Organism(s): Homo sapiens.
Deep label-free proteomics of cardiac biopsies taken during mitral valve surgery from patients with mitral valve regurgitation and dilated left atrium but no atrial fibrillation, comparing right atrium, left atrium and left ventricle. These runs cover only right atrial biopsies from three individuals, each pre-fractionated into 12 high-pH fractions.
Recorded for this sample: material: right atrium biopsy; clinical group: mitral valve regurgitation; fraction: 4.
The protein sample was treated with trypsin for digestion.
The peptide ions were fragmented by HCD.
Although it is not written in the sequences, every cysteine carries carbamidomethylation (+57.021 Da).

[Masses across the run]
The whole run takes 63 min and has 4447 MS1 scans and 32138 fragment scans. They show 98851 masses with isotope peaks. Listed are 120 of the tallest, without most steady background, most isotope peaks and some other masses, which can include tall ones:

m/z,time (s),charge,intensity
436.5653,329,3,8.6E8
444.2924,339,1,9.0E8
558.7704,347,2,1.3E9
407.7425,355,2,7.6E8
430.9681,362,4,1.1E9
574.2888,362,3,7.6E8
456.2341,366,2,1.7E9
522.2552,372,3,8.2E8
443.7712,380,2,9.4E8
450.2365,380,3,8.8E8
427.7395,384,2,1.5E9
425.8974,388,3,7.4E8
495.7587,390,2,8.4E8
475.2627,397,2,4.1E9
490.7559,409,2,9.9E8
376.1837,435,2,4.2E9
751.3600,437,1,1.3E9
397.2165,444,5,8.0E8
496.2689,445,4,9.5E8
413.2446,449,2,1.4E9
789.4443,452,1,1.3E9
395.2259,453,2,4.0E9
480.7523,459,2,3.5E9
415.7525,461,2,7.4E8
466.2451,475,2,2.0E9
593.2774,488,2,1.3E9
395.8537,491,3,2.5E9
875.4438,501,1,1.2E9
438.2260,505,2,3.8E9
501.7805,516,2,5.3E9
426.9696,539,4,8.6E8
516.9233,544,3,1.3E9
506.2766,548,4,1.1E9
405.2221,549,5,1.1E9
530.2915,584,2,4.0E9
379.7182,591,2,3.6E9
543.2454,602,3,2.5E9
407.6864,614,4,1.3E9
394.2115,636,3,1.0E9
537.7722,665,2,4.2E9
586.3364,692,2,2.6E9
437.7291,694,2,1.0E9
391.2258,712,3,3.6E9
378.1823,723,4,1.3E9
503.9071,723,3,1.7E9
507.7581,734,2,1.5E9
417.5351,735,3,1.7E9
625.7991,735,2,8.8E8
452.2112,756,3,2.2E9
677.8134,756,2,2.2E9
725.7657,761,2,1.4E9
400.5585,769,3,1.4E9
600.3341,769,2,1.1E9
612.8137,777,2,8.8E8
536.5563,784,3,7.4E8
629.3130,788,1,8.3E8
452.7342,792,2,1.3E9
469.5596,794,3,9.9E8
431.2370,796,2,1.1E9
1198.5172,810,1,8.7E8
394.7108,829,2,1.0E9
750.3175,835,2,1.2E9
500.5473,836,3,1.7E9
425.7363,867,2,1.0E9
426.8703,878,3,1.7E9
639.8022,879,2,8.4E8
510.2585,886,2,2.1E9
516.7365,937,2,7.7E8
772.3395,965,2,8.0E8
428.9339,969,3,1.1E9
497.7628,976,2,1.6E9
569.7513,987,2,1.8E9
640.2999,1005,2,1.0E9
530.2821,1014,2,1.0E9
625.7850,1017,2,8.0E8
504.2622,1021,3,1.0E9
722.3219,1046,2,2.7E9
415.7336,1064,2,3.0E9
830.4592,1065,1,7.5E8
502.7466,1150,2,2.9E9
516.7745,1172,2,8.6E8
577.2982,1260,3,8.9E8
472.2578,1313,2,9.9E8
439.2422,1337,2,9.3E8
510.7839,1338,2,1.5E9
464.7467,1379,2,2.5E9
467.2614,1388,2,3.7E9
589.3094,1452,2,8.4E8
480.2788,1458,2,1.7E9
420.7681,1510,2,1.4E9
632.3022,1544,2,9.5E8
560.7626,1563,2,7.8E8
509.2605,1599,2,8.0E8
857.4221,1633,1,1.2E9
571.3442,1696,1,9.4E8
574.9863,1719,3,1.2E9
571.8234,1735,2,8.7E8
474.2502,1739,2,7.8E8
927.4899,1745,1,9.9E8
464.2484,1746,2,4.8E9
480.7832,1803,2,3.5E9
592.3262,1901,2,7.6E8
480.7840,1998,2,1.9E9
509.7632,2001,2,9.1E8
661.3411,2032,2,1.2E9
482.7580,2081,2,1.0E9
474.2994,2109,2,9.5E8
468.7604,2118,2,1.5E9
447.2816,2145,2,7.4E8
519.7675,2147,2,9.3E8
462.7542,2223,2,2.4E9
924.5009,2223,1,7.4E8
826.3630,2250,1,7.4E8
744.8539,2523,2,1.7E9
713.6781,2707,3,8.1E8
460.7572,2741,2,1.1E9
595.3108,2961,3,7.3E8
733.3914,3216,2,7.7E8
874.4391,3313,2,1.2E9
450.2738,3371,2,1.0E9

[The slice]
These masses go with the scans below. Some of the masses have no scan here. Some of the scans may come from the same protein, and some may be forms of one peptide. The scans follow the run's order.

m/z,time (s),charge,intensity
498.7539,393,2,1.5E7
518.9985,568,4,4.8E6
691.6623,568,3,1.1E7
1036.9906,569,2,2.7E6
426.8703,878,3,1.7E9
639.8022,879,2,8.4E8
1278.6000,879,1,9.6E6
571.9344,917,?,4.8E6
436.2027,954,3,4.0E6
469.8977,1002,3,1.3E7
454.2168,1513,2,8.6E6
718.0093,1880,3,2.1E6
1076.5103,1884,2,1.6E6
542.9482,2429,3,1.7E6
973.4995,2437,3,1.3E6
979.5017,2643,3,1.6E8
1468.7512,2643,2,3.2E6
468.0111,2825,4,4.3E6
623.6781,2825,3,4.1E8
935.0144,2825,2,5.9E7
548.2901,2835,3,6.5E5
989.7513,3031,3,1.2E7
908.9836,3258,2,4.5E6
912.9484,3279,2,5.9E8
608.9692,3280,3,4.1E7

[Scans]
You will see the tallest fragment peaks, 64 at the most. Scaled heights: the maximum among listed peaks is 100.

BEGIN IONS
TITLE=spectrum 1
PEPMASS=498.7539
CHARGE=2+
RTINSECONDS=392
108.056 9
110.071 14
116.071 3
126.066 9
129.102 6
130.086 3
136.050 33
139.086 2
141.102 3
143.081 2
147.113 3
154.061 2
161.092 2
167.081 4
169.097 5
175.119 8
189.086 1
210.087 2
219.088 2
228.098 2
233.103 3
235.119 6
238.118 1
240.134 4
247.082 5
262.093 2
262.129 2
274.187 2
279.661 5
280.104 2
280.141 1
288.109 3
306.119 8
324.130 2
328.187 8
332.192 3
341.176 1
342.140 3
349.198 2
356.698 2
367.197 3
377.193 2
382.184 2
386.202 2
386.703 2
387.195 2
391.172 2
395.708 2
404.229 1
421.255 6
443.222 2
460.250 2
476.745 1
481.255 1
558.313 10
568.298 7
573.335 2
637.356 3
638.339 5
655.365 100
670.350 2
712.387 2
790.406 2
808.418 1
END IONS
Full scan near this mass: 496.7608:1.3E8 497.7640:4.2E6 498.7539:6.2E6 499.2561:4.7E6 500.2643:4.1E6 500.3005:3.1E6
Peptide call: STH(ox)PHFVR (confidence 90%)
Source protein: Myosin-7 (MYH7, P12883) (or a close relative)
What each peak is:
- imm. H, 110.07
- a2+, 161.09
- y1+, 175.12
- b2+, 189.09
- internal-PH, 235.12
- y2+, 274.19
- y4++, 279.66
- b3-H2O+, 324.13
- y5++, 328.19
- b3+, 342.14
- internal-PHF, 382.18
- y3-NH3+, 404.23
- y3+, 421.26
- internal-PHFV, 481.26
- y4+, 558.31
- y5-NH3+, 638.34
- y5+, 655.37
- y6+, 808.42

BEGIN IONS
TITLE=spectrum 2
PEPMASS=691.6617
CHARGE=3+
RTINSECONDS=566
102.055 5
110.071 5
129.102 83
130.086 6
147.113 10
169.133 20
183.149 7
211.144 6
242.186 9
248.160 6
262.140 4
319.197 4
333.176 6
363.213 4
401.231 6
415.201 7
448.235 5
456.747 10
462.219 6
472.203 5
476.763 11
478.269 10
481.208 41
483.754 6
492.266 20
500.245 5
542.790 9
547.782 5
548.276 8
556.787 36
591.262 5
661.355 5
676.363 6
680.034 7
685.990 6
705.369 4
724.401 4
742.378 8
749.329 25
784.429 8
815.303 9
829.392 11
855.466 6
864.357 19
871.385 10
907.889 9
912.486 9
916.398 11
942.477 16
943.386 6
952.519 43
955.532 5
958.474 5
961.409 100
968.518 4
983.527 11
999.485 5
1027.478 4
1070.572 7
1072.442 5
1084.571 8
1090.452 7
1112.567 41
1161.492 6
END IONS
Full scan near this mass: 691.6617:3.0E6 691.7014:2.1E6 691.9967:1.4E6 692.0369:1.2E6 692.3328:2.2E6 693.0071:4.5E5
Peptide call: LKQREEQAEPDGTEEADK (confidence 99%)
Source protein: Myosin-7 (MYH7, P12883)
What each peak is:
- imm. E, 102.06
- y1-H2O+, 129.10
- y1-NH3+, 130.09
- y1+, 147.11
- b2+, 242.19
- y2+, 262.14
- y3+, 333.18
- b7-NH3++, 448.24
- b7++, 456.75
- y4+, 462.22
- y9-H2O++, 472.20
- y9++, 481.21
- b8-NH3++, 483.75
- b8++, 492.27
- b9-H2O++, 547.78
- b9-NH3++, 548.28
- b9++, 556.79
- y5+, 591.26
- p-NH3+++, 685.99
- y7+, 749.33
- b6+, 784.43
- y8+, 864.36
- y16-NH3++, 907.89
- b7+, 912.49
- y16++, 916.40
- a8+, 955.53
- y9+, 961.41
- b8+, 983.53
- y10-H2O+, 1072.44
- a9+, 1084.57
- y10+, 1090.45
- b9+, 1112.57
- y11+, 1161.49

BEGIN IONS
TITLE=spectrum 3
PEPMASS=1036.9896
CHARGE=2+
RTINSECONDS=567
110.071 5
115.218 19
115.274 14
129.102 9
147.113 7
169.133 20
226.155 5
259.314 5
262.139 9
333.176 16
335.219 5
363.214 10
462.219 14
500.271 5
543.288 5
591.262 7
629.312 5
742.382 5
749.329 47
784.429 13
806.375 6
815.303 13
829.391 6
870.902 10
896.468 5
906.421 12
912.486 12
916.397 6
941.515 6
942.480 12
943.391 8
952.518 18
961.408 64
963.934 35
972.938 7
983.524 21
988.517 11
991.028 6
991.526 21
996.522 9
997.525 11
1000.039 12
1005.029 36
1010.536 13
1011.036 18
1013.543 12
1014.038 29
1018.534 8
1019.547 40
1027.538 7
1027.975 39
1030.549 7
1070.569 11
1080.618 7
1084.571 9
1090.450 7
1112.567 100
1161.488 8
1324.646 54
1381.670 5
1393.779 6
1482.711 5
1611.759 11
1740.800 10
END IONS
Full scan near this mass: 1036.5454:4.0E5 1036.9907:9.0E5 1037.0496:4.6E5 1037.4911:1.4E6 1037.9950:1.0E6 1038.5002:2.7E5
Same neutral mass as scan 2, in a different charge state and at about the same time. Recurring here: that scan's y3+, y4+, y5+, y7+, y9+, y10+, y11+ and y16++.
Peptide call: LKQREEQAEPDGTEEADK (confidence 99%)
Source protein: Myosin-7 (MYH7, P12883)
What each peak is:
- y1-H2O+, 129.10
- y1+, 147.11
- y2+, 262.14
- y3+, 333.18
- y4+, 462.22
- y5+, 591.26
- y7+, 749.33
- b6+, 784.43
- b14++, 806.38
- b15++, 870.90
- b16++, 906.42
- b7+, 912.49
- y16++, 916.40
- y9-H2O+, 943.39
- y9+, 961.41
- b17++, 963.93
- b8+, 983.52
- p-H2O++, 1027.98
- a9+, 1084.57
- y10+, 1090.45
- b9+, 1112.57
- y11+, 1161.49
- b11+, 1324.65
- b12+, 1381.67
- b13+, 1482.71
- b14+, 1611.76
- b15+, 1740.80

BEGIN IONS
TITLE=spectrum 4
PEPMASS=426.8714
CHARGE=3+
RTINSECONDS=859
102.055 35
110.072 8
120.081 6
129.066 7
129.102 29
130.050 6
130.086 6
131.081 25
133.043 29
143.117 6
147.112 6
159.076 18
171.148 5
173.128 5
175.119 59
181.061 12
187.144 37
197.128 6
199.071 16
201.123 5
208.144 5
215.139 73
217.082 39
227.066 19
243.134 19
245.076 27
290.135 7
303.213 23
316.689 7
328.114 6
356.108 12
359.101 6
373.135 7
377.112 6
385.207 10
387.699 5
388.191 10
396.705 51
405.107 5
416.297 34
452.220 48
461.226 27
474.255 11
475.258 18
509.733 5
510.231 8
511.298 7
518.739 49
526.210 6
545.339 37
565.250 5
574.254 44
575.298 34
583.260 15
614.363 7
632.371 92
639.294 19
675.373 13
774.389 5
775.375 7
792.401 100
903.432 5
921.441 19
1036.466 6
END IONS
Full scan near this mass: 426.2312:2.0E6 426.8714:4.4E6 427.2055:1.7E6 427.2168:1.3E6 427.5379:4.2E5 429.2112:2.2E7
Peptide call: LEDECSELKR (confidence 99%)
Source protein: Myosin-7 (MYH7, P12883)
What each peak is:
- imm. E, 102.06
- imm. C(cam), 133.04
- y1+, 175.12
- internal-SE-H2O, 199.07
- a2+, 215.14
- internal-SE, 217.08
- internal-ED-H2O, 227.07
- b2+, 243.13
- internal-ED, 245.08
- y2+, 303.21
- y5++, 316.69
- internal-ECS-H2O, 359.10
- internal-ECS, 377.11
- y6-H2O++, 387.70
- y6-NH3++, 388.19
- y6++, 396.71
- internal-DEC, 405.11
- y3+, 416.30
- y7-H2O++, 452.22
- y7++, 461.23
- y8-H2O++, 509.73
- y8-NH3++, 510.23
- y8++, 518.74
- y4+, 545.34
- y9-H2O++, 574.25
- y9++, 583.26
- y5-H2O+, 614.36
- y5+, 632.37
- y6-H2O+, 774.39
- y6-NH3+, 775.38
- y6+, 792.40
- y7-H2O+, 903.43
- y7+, 921.44
- y8+, 1036.47

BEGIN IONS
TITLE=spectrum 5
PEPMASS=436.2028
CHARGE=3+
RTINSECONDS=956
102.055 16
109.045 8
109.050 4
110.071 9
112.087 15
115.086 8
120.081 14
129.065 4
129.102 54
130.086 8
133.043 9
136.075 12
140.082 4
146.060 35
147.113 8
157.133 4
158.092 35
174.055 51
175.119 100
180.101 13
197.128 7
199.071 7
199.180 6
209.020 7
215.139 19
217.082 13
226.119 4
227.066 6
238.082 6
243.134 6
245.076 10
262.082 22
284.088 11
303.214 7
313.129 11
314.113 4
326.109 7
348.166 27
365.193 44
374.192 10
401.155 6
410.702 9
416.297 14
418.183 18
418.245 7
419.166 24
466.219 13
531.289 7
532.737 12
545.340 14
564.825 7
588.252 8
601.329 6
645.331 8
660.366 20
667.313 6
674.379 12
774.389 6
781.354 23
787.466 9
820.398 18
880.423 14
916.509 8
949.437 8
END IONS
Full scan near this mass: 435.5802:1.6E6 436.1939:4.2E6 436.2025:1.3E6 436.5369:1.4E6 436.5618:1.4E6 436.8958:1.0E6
Compared with scan 4, this peptide measures about 27.99 Da heavier. Recurring here: scan 4's b2+, y1+, y2+, y3+ and y4+. Shifted by that mass, divided by the ion's charge: scan 4's y5+ to 660.37, y6+ to 820.40, y6++ to 410.70, y7+ to 949.44, y8++ to 532.74.
Peptide call: LEDECS(fo)ELKR (confidence 90%)
Source protein: Myosin-7 (MYH7, P12883)
What each peak is:
- imm. E, 102.06
- imm. R-NH3, 112.09
- imm. C(cam), 133.04
- y1-NH3+, 158.09
- y1+, 175.12
- a2+, 215.14
- b2+, 243.13
- y2+, 303.21
- y6++, 410.70
- y3+, 416.30
- y7-H2O++, 466.22
- y8++, 532.74
- y4+, 545.34
- y9-H2O++, 588.25
- y5+, 660.37
- y6+, 820.40
- y7+, 949.44

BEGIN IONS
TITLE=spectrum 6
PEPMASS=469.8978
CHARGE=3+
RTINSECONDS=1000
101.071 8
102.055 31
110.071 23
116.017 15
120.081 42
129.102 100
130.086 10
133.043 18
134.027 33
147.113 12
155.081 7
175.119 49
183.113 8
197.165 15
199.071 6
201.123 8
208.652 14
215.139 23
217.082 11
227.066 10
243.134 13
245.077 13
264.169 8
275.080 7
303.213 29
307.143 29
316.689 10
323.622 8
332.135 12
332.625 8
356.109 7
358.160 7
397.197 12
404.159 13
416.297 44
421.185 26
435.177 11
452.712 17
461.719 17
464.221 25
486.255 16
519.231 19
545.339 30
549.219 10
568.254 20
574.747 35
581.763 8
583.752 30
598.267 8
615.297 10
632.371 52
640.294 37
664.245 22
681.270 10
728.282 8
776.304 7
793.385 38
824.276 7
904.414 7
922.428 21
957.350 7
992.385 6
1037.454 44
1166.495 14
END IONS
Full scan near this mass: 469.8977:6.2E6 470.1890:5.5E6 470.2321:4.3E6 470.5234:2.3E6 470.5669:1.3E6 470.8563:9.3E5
Peptide call: unknown

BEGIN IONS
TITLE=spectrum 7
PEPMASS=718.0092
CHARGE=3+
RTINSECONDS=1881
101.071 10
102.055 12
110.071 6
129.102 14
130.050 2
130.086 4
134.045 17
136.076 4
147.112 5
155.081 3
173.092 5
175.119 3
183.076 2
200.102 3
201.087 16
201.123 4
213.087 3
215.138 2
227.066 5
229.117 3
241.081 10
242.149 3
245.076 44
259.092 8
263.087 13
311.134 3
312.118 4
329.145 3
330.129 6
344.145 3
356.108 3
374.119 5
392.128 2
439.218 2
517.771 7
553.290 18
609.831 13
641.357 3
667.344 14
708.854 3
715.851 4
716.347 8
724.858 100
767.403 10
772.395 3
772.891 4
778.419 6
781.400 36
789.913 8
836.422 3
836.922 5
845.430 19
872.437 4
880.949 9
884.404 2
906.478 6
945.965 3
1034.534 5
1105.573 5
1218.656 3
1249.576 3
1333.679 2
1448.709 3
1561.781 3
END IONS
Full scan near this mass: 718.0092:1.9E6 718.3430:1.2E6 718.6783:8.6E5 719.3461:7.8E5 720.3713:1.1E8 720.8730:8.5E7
Peptide call: KALQEAHQQALDDLQAEED (confidence 99%)
Source protein: Myosin-7 (MYH7, P12883) (or a close relative)
What each peak is:
- imm. Q, 101.07
- imm. E, 102.06
- imm. H, 110.07
- y1+, 134.05
- internal-EA-CO, 173.09
- internal-EA-H2O, 183.08
- internal-QA, 200.10
- internal-EA, 201.09
- internal-LD-CO, 201.12
- internal-LD, 229.12
- internal-EE-H2O, 241.08
- internal-LQ, 242.15
- y2-H2O+, 245.08
- internal-EE, 259.09
- y2+, 263.09
- internal-QEA-H2O, 311.13
- internal-AEE-H2O, 312.12
- internal-QEA, 329.15
- internal-AEE, 330.13
- internal-LDD, 344.15
- y3-H2O+, 374.12
- y3+, 392.13
- b9++, 517.77
- b10++, 553.29
- b11++, 609.83
- b6+, 641.36
- b12++, 667.34
- b13-H2O++, 715.85
- b13-NH3++, 716.35
- b13++, 724.86
- b14-H2O++, 772.40
- b14-NH3++, 772.89
- b7+, 778.42
- b14++, 781.40
- b15-H2O++, 836.42
- b15-NH3++, 836.92
- b15++, 845.43
- b16-NH3++, 872.44
- b16++, 880.95
- b8+, 906.48
- b9+, 1034.53
- b10+, 1105.57
- b11+, 1218.66
- b12+, 1333.68
- b13+, 1448.71
- b14+, 1561.78

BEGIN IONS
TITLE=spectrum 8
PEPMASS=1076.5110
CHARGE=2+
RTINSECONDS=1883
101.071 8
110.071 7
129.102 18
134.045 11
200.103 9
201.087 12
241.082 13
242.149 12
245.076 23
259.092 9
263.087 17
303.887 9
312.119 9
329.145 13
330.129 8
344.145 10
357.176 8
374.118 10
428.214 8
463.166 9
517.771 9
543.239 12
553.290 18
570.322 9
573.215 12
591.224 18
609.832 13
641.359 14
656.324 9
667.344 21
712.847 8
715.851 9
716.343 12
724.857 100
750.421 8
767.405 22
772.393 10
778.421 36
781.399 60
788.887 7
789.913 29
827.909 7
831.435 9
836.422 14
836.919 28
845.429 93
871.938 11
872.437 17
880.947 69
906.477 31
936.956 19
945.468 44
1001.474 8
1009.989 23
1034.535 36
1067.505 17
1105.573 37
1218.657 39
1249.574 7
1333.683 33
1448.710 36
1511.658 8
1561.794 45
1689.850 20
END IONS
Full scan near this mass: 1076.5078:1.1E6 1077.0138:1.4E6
Same neutral mass as scan 7, in a different charge state and at about the same time. Recurring here: scan 7's b13+, b13++, b14+, b14++, b15++, b16++, y1+ and y2+.
Peptide call: KALQEAHQQALDDLQAEED (confidence 99%)
Source protein: Myosin-7 (MYH7, P12883) (or a close relative)
What each peak is:
- imm. Q, 101.07
- imm. H, 110.07
- y1+, 134.05
- internal-QA, 200.10
- internal-EA, 201.09
- internal-EE-H2O, 241.08
- internal-LQ, 242.15
- y2-H2O+, 245.08
- internal-EE, 259.09
- y2+, 263.09
- internal-AEE-H2O, 312.12
- internal-QEA, 329.15
- internal-AEE, 330.13
- internal-LDD, 344.15
- internal-DLQ, 357.18
- y3-H2O+, 374.12
- internal-QALD, 428.21
- y4+, 463.17
- b9++, 517.77
- b10++, 553.29
- b5+, 570.32
- y5-H2O+, 573.22
- y5+, 591.22
- b11++, 609.83
- b6+, 641.36
- b12++, 667.34
- b13-H2O++, 715.85
- b13-NH3++, 716.34
- b13++, 724.86
- a7+, 750.42
- b14-H2O++, 772.39
- b7+, 778.42
- b14++, 781.40
- b15-H2O++, 836.42
- b15-NH3++, 836.92
- b15++, 845.43
- b16-H2O++, 871.94
- b16-NH3++, 872.44
- b16++, 880.95
- b8+, 906.48
- b17-NH3++, 936.96
- b17++, 945.47
- b18-NH3++, 1001.47
- b18++, 1009.99
- b9+, 1034.54
- p-H2O++, 1067.51
- b10+, 1105.57
- b11+, 1218.66
- b12+, 1333.68
- b13+, 1448.71
- y13+, 1511.66
- b14+, 1561.79
- b15+, 1689.85

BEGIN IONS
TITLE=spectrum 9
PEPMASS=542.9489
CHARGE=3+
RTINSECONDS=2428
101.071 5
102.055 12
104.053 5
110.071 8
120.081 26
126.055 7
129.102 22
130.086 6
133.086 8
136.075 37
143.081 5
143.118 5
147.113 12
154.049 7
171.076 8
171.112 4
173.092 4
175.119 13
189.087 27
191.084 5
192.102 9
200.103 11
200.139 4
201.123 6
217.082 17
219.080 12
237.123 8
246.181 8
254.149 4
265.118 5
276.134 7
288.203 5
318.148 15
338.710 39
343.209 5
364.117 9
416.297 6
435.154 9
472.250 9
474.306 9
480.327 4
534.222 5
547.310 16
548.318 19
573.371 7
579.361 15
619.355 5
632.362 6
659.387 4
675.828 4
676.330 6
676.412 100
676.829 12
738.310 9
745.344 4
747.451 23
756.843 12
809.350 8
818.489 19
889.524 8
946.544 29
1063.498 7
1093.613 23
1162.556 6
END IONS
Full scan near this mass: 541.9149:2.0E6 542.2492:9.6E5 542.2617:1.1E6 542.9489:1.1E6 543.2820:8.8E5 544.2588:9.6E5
Peptide call: SEM(ox)AVFGAAAPYLRK (confidence 99%)
Source protein: Myosin-7 (MYH7, P12883)
What each peak is:
- imm. E, 102.06
- imm. M, 104.05
- imm. F, 120.08
- y1-H2O+, 129.10
- y1-NH3+, 130.09
- imm. Y, 136.08
- internal-AA, 143.08
- internal-AV-CO, 143.12
- y1+, 147.11
- internal-AV, 171.11
- a2+, 189.09
- internal-M(ox)A-CO, 191.08
- internal-GAA, 200.10
- y3-NH3++, 200.14
- b2+, 217.08
- internal-M(ox)A, 219.08
- internal-FGA, 276.13
- internal-M(ox)AV, 318.15
- y5++, 338.71
- b3+, 364.12
- y3+, 416.30
- b4+, 435.15
- b5+, 534.22
- y10++, 547.31
- y4+, 579.36
- y12++, 632.36
- y5-NH3+, 659.39
- y5+, 676.41
- b7+, 738.31
- y6+, 747.45
- b8+, 809.35
- y7+, 818.49
- y8+, 889.52
- y9+, 946.54
- y10+, 1093.61

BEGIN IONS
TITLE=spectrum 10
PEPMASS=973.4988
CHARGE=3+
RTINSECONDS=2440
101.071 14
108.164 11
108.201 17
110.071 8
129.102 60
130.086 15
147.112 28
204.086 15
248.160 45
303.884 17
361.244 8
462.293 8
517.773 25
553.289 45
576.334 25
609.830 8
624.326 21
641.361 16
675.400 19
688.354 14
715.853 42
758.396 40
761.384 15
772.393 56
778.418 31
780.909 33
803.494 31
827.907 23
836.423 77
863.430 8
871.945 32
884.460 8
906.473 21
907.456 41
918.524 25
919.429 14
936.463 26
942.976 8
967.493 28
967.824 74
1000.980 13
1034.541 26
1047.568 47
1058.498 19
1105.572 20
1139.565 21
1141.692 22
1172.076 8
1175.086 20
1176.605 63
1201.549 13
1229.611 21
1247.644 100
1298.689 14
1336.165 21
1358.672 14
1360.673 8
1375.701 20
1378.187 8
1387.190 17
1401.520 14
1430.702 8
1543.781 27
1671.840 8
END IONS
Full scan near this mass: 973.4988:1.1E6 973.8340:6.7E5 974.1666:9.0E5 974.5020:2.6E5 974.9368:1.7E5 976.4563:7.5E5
Peptide call: KALQEAHQQALD(-h2o)DLQAEEDKVNTLTK (confidence 45%); KALQEAHQQALDD(-h2o)LQAEEDKVNTLTK (confidence 45%)
Source protein: Myosin-7 (MYH7, P12883)
What each peak is (first sequence):
- imm. Q, 101.07
- imm. H, 110.07
- y1-H2O+, 129.10
- y1-NH3+, 130.09
- y1+, 147.11
- y2+, 248.16
- y3+, 361.24
- y4+, 462.29
- b9++, 517.77
- b10++, 553.29
- y5+, 576.33
- b11++, 609.83
- y11++, 624.33
- b6+, 641.36
- y6+, 675.40
- y12++, 688.35
- b13++, 715.85
- b14++, 772.39
- b7+, 778.42
- y7+, 803.49
- b15-NH3++, 827.91
- b15++, 836.42
- b16-NH3++, 863.43
- b16++, 871.95
- b8+, 906.47
- y16++, 907.46
- y8+, 918.52
- b17++, 936.46
- y17++, 942.98
- p-H2O+++, 967.49
- p-NH3+++, 967.82
- b18++, 1000.98
- b9+, 1034.54
- y9+, 1047.57
- b19++, 1058.50
- b10+, 1105.57
- y20++, 1139.57
- b21++, 1172.08
- y21++, 1175.09
- y10+, 1176.61
- y11+, 1247.64
- b24++, 1336.17
- y12-NH3+, 1358.67
- y12+, 1375.70
- b25-NH3++, 1378.19
- y25-NH3++, 1387.19
- b13+, 1430.70
- b14+, 1543.78
- b15+, 1671.84

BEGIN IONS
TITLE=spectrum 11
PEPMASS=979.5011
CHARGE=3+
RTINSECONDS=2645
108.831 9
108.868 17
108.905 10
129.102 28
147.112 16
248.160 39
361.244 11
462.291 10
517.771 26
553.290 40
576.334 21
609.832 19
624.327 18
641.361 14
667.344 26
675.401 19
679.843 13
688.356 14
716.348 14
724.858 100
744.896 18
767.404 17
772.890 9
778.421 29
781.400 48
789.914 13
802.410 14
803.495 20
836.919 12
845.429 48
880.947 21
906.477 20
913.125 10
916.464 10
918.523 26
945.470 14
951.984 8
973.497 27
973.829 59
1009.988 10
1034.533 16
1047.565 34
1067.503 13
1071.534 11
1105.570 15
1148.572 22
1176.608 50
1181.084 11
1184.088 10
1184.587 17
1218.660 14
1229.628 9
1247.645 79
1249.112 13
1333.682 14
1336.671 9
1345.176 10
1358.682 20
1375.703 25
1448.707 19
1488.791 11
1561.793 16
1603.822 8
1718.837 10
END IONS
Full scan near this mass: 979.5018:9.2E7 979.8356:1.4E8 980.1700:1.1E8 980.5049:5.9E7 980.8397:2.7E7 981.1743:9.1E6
Relative to scan 8, the neutral mass is about 784.47 Da heavier. Recurring here: that scan's b13+, b13++, b14+, b14++, b15++, b16++, b17++ and b18++. Moved by the same mass: scan 8's y1+ to 918.52 (y8+ here), y2+ to 1047.57 (y9+ here), y4+ to 1247.65 (y11+ here), y5+ to 1375.70 (y12+ here).
Peptide call: KALQEAHQQALDDLQAEEDKVNTLTK (confidence 99%)
Source protein: Myosin-7 (MYH7, P12883)
What each peak is:
- y1-H2O+, 129.10
- y1+, 147.11
- y2+, 248.16
- y3+, 361.24
- y4+, 462.29
- b9++, 517.77
- b10++, 553.29
- y5+, 576.33
- b11++, 609.83
- y11++, 624.33
- b6+, 641.36
- b12++, 667.34
- y6+, 675.40
- y12-NH3++, 679.84
- y12++, 688.36
- b13-NH3++, 716.35
- b13++, 724.86
- y13++, 744.90
- b14-NH3++, 772.89
- b7+, 778.42
- b14++, 781.40
- y14++, 802.41
- y7+, 803.50
- b15-NH3++, 836.92
- b15++, 845.43
- b16++, 880.95
- b8+, 906.48
- y24+++, 913.13
- y16++, 916.46
- y8+, 918.52
- b17++, 945.47
- y17++, 951.98
- p-H2O+++, 973.50
- p-NH3+++, 973.83
- b18++, 1009.99
- b9+, 1034.53
- y9+, 1047.57
- b19++, 1067.50
- y19-NH3++, 1071.53
- b10+, 1105.57
- y20++, 1148.57
- y10+, 1176.61
- b21++, 1181.08
- y21++, 1184.09
- y21++ iso1, 1184.59
- b11+, 1218.66
- y11-H2O+, 1229.63
- y11+, 1247.65
- b12+, 1333.68
- b24++, 1345.18
- y12-NH3+, 1358.68
- y12+, 1375.70
- b13+, 1448.71
- y13+, 1488.79
- b14+, 1561.79
- y14+, 1603.82
- y15+, 1718.84

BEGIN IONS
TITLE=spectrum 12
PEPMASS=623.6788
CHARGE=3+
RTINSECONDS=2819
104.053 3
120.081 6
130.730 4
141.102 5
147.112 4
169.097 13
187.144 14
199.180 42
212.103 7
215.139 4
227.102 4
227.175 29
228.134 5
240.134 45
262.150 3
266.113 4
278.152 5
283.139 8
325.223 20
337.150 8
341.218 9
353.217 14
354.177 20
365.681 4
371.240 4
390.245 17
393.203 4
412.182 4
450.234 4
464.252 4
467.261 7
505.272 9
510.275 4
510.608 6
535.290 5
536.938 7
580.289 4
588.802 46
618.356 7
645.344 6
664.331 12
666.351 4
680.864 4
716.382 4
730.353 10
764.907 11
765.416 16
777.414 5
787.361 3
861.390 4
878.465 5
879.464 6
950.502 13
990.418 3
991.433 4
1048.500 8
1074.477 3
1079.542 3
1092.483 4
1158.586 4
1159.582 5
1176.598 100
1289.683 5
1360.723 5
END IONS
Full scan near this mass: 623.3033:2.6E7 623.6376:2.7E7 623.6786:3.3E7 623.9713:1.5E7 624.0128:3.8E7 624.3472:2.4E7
Peptide call: ILNPAAIPEGQFIDSRK (confidence 99%)
Source protein: Myosin-7 (MYH7, P12883)
What each peak is:
- imm. F, 120.08
- internal-PA-CO, 141.10
- y1+, 147.11
- internal-PA, 169.10
- a2+, 199.18
- internal-NP, 212.10
- internal-PE, 227.10
- b2+, 227.18
- internal-LN, 228.13
- internal-PAA, 240.13
- internal-NPA, 283.14
- b3+, 341.22
- internal-PAAI, 353.22
- internal-NPAA, 354.18
- y3+, 390.25
- internal-PEGQ, 412.18
- y4+, 505.27
- y14+++, 510.28
- y14+++ iso1, 510.61
- y10-NH3++, 580.29
- y10++, 588.80
- y5+, 618.36
- y11++, 645.34
- y12++, 680.86
- y13++, 716.38
- y14++, 764.91
- y6+, 765.42
- y16++, 878.47
- y8+, 950.50
- y9+, 1079.54
- y10-H2O+, 1158.59
- y10-H2O+ iso1, 1159.58
- y10+, 1176.60
- y11+, 1289.68
- y12+, 1360.72

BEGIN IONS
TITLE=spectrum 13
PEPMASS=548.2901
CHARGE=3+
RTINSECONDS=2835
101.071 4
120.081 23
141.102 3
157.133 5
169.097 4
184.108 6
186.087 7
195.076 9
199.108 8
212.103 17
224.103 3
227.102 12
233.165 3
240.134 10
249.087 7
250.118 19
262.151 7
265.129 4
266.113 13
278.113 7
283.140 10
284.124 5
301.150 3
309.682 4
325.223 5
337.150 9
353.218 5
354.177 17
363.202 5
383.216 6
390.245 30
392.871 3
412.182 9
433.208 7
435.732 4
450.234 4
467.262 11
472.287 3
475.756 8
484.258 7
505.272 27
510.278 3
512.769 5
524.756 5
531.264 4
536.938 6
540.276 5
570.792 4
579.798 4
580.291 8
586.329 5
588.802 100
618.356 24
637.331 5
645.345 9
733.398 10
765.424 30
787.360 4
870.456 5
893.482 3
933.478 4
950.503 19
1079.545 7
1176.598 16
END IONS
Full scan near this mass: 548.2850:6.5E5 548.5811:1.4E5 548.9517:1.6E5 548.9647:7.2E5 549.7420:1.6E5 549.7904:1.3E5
Compared with scan 12, this peptide measures about 226.17 Da lighter. The peaks in common include scan 12's y5+, y6+, y8+, y9+, y10+, y10++, y11++ and y14+++.
Peptide call: NPAAIPEGQFIDSRK (confidence 99%)
Source protein: Myosin-7 (MYH7, P12883)
What each peak is:
- imm. Q, 101.07
- imm. F, 120.08
- internal-PA-CO, 141.10
- internal-PA, 169.10
- a2+, 184.11
- internal-GQ, 186.09
- b2-NH3+, 195.08
- internal-PE-CO, 199.11
- b2+, 212.10
- internal-PE, 227.10
- internal-PAA, 240.13
- b3-H2O+, 265.13
- b3-NH3+, 266.11
- b3+, 283.14
- internal-PEG, 284.12
- y5++, 309.68
- b4-NH3+, 337.15
- internal-PAAI, 353.22
- b4+, 354.18
- y6++, 383.22
- y3+, 390.25
- internal-PEGQ, 412.18
- b5-NH3+, 450.23
- b5+, 467.26
- y8++, 475.76
- y4+, 505.27
- y14+++, 510.28
- y9++, 540.28
- y10-H2O++, 579.80
- y10-NH3++, 580.29
- y10++, 588.80
- y5+, 618.36
- y11++, 645.35
- y6+, 765.42
- y7+, 893.48
- y8-NH3+, 933.48
- y8+, 950.50
- y9+, 1079.55
- y10+, 1176.60

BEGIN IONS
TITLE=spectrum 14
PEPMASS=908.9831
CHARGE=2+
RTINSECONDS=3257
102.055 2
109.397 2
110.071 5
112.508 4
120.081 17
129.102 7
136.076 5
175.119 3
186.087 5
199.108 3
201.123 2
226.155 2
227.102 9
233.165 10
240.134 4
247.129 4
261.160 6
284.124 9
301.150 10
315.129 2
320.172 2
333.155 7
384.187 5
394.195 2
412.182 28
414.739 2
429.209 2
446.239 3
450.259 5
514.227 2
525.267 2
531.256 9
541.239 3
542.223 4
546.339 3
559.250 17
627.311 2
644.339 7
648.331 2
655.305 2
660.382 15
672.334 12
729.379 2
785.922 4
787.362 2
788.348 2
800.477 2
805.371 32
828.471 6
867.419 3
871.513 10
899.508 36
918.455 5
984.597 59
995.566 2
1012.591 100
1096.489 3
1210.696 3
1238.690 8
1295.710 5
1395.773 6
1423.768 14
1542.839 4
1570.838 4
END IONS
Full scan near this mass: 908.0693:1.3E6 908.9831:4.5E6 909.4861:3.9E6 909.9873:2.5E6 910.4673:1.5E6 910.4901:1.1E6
Peptide call: YRILNPAAIPEGQFID (confidence 99%)
Source protein: Myosin-7 (MYH7, P12883)
What each peak is:
- imm. E, 102.06
- imm. F, 120.08
- imm. Y, 136.08
- internal-GQ, 186.09
- internal-PE-CO, 199.11
- internal-PE, 227.10
- internal-FI-CO, 233.17
- internal-PAA, 240.13
- y2+, 247.13
- internal-FI, 261.16
- internal-PEG, 284.12
- internal-EGQ, 315.13
- b2+, 320.17
- internal-GQF, 333.16
- y3+, 394.20
- internal-PEGQ, 412.18
- internal-GQFI, 446.24
- b8++, 450.26
- b4+, 546.34
- internal-PEGQF, 559.25
- b5+, 660.38
- internal-PEGQFI, 672.33
- b14++, 785.92
- y7-H2O+, 787.36
- y7-NH3+, 788.35
- a7+, 800.48
- y7+, 805.37
- b7+, 828.47
- a8+, 871.51
- b8+, 899.51
- y8+, 918.46
- a9+, 984.60
- b9-NH3+, 995.57
- b9+, 1012.59
- a11+, 1210.70
- b11+, 1238.69
- b12+, 1295.71
- a13+, 1395.77
- b13+, 1423.77
- a14+, 1542.84
- b14+, 1570.84

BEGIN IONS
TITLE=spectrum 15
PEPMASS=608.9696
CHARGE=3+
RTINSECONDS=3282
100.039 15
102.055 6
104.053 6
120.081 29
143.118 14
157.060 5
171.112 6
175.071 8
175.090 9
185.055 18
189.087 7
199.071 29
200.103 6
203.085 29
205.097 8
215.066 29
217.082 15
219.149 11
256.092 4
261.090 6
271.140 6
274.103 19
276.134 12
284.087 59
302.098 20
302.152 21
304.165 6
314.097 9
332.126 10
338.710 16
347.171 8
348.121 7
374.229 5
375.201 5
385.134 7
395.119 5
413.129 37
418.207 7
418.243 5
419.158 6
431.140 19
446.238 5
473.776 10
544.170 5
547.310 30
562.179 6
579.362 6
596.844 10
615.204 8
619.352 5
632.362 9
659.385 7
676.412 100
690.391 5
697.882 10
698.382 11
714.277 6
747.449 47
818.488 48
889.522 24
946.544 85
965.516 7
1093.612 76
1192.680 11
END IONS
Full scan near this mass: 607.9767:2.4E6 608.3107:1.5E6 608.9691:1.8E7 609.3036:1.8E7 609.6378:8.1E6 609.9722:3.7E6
Against scan 9, this peptide measures about 198.06 Da heavier. Recurring here: that scan's y5++, y6+, y7+, y8+, y9+, y10+, y10++ and y12++. Shifted by that mass: that scan's b3+ to 562.18 (b5+ here).
Peptide call: (ac)-GDSEMAVFGAAAPYLRK (confidence 99%)
Source protein: Myosin-7 (MYH7, P12883)
What each peak is:
- b1+, 100.04
- imm. E, 102.06
- imm. M, 104.05
- imm. F, 120.08
- internal-AV-CO, 143.12
- internal-AV, 171.11
- internal-MA-CO, 175.09
- internal-SE-CO, 189.09
- internal-SE-H2O, 199.07
- internal-GAA, 200.10
- internal-MA, 203.09
- internal-FG, 205.10
- b2+, 215.07
- internal-SE, 217.08
- internal-EM, 261.09
- internal-GAAA, 271.14
- a3+, 274.10
- internal-FGA, 276.13
- b3-H2O+, 284.09
- b3+, 302.10
- internal-MAV, 302.15
- internal-VFG, 304.17
- internal-EMA, 332.13
- y5++, 338.71
- internal-FGAA, 347.17
- internal-SEM, 348.12
- y6++, 374.23
- internal-AVFG, 375.20
- b4-H2O+, 413.13
- internal-SEMA, 419.16
- b4+, 431.14
- y9++, 473.78
- b5-H2O+, 544.17
- y10++, 547.31
- b5+, 562.18
- y4+, 579.36
- y11++, 596.84
- b6-H2O+, 615.20
- y12++, 632.36
- y5-NH3+, 659.39
- y5+, 676.41
- y13++, 697.88
- y13++ iso1, 698.38
- b7-H2O+, 714.28
- y6+, 747.45
- y7+, 818.49
- y8+, 889.52
- y9+, 946.54
- y10+, 1093.61
- y11+, 1192.68

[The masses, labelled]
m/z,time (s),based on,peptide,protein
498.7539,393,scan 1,STH(ox)PHFVR,MYH7 (or a close relative)
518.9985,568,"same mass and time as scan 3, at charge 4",LKQREEQAEPDGTEEADK,MYH7
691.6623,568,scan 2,LKQREEQAEPDGTEEADK,MYH7
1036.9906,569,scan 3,LKQREEQAEPDGTEEADK,MYH7
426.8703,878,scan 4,LEDECSELKR,MYH7
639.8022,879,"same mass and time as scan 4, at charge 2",LEDECSELKR,MYH7
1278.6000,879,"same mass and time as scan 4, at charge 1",LEDECSELKR,MYH7
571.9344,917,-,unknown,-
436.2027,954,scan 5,LEDECS(fo)ELKR,MYH7
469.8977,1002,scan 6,unknown,-
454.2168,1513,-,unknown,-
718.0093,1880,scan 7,KALQEAHQQALDDLQAEED,MYH7 (or a close relative)
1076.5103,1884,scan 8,KALQEAHQQALDDLQAEED,MYH7 (or a close relative)
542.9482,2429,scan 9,SEM(ox)AVFGAAAPYLRK,MYH7
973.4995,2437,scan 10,KALQEAHQQALD(-h2o)DLQAEEDKVNTLTK (site uncertain),MYH7
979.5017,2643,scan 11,KALQEAHQQALDDLQAEEDKVNTLTK,MYH7
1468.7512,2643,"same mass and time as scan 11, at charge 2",KALQEAHQQALDDLQAEEDKVNTLTK,MYH7
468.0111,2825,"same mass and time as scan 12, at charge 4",ILNPAAIPEGQFIDSRK,MYH7
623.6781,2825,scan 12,ILNPAAIPEGQFIDSRK,MYH7
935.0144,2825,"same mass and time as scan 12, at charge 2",ILNPAAIPEGQFIDSRK,MYH7
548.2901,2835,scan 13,NPAAIPEGQFIDSRK,MYH7
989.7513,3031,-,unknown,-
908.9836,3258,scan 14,YRILNPAAIPEGQFID,MYH7
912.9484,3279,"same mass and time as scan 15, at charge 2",(ac)-GDSEMAVFGAAAPYLRK,MYH7
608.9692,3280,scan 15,(ac)-GDSEMAVFGAAAPYLRK,MYH7

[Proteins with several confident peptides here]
- Scans 1, 2, 3, 4, 5, 7, 8, 9, 10, 11, 12, 13, 14 and 15: 10 peptides of Myosin-7 (MYH7, P12883). These scans cover residues 2-18, 366-383, 664-671, 722-740, 943-952 and 997-1022 of its 1935 residues. 2 of the peptides could also come from a close relative.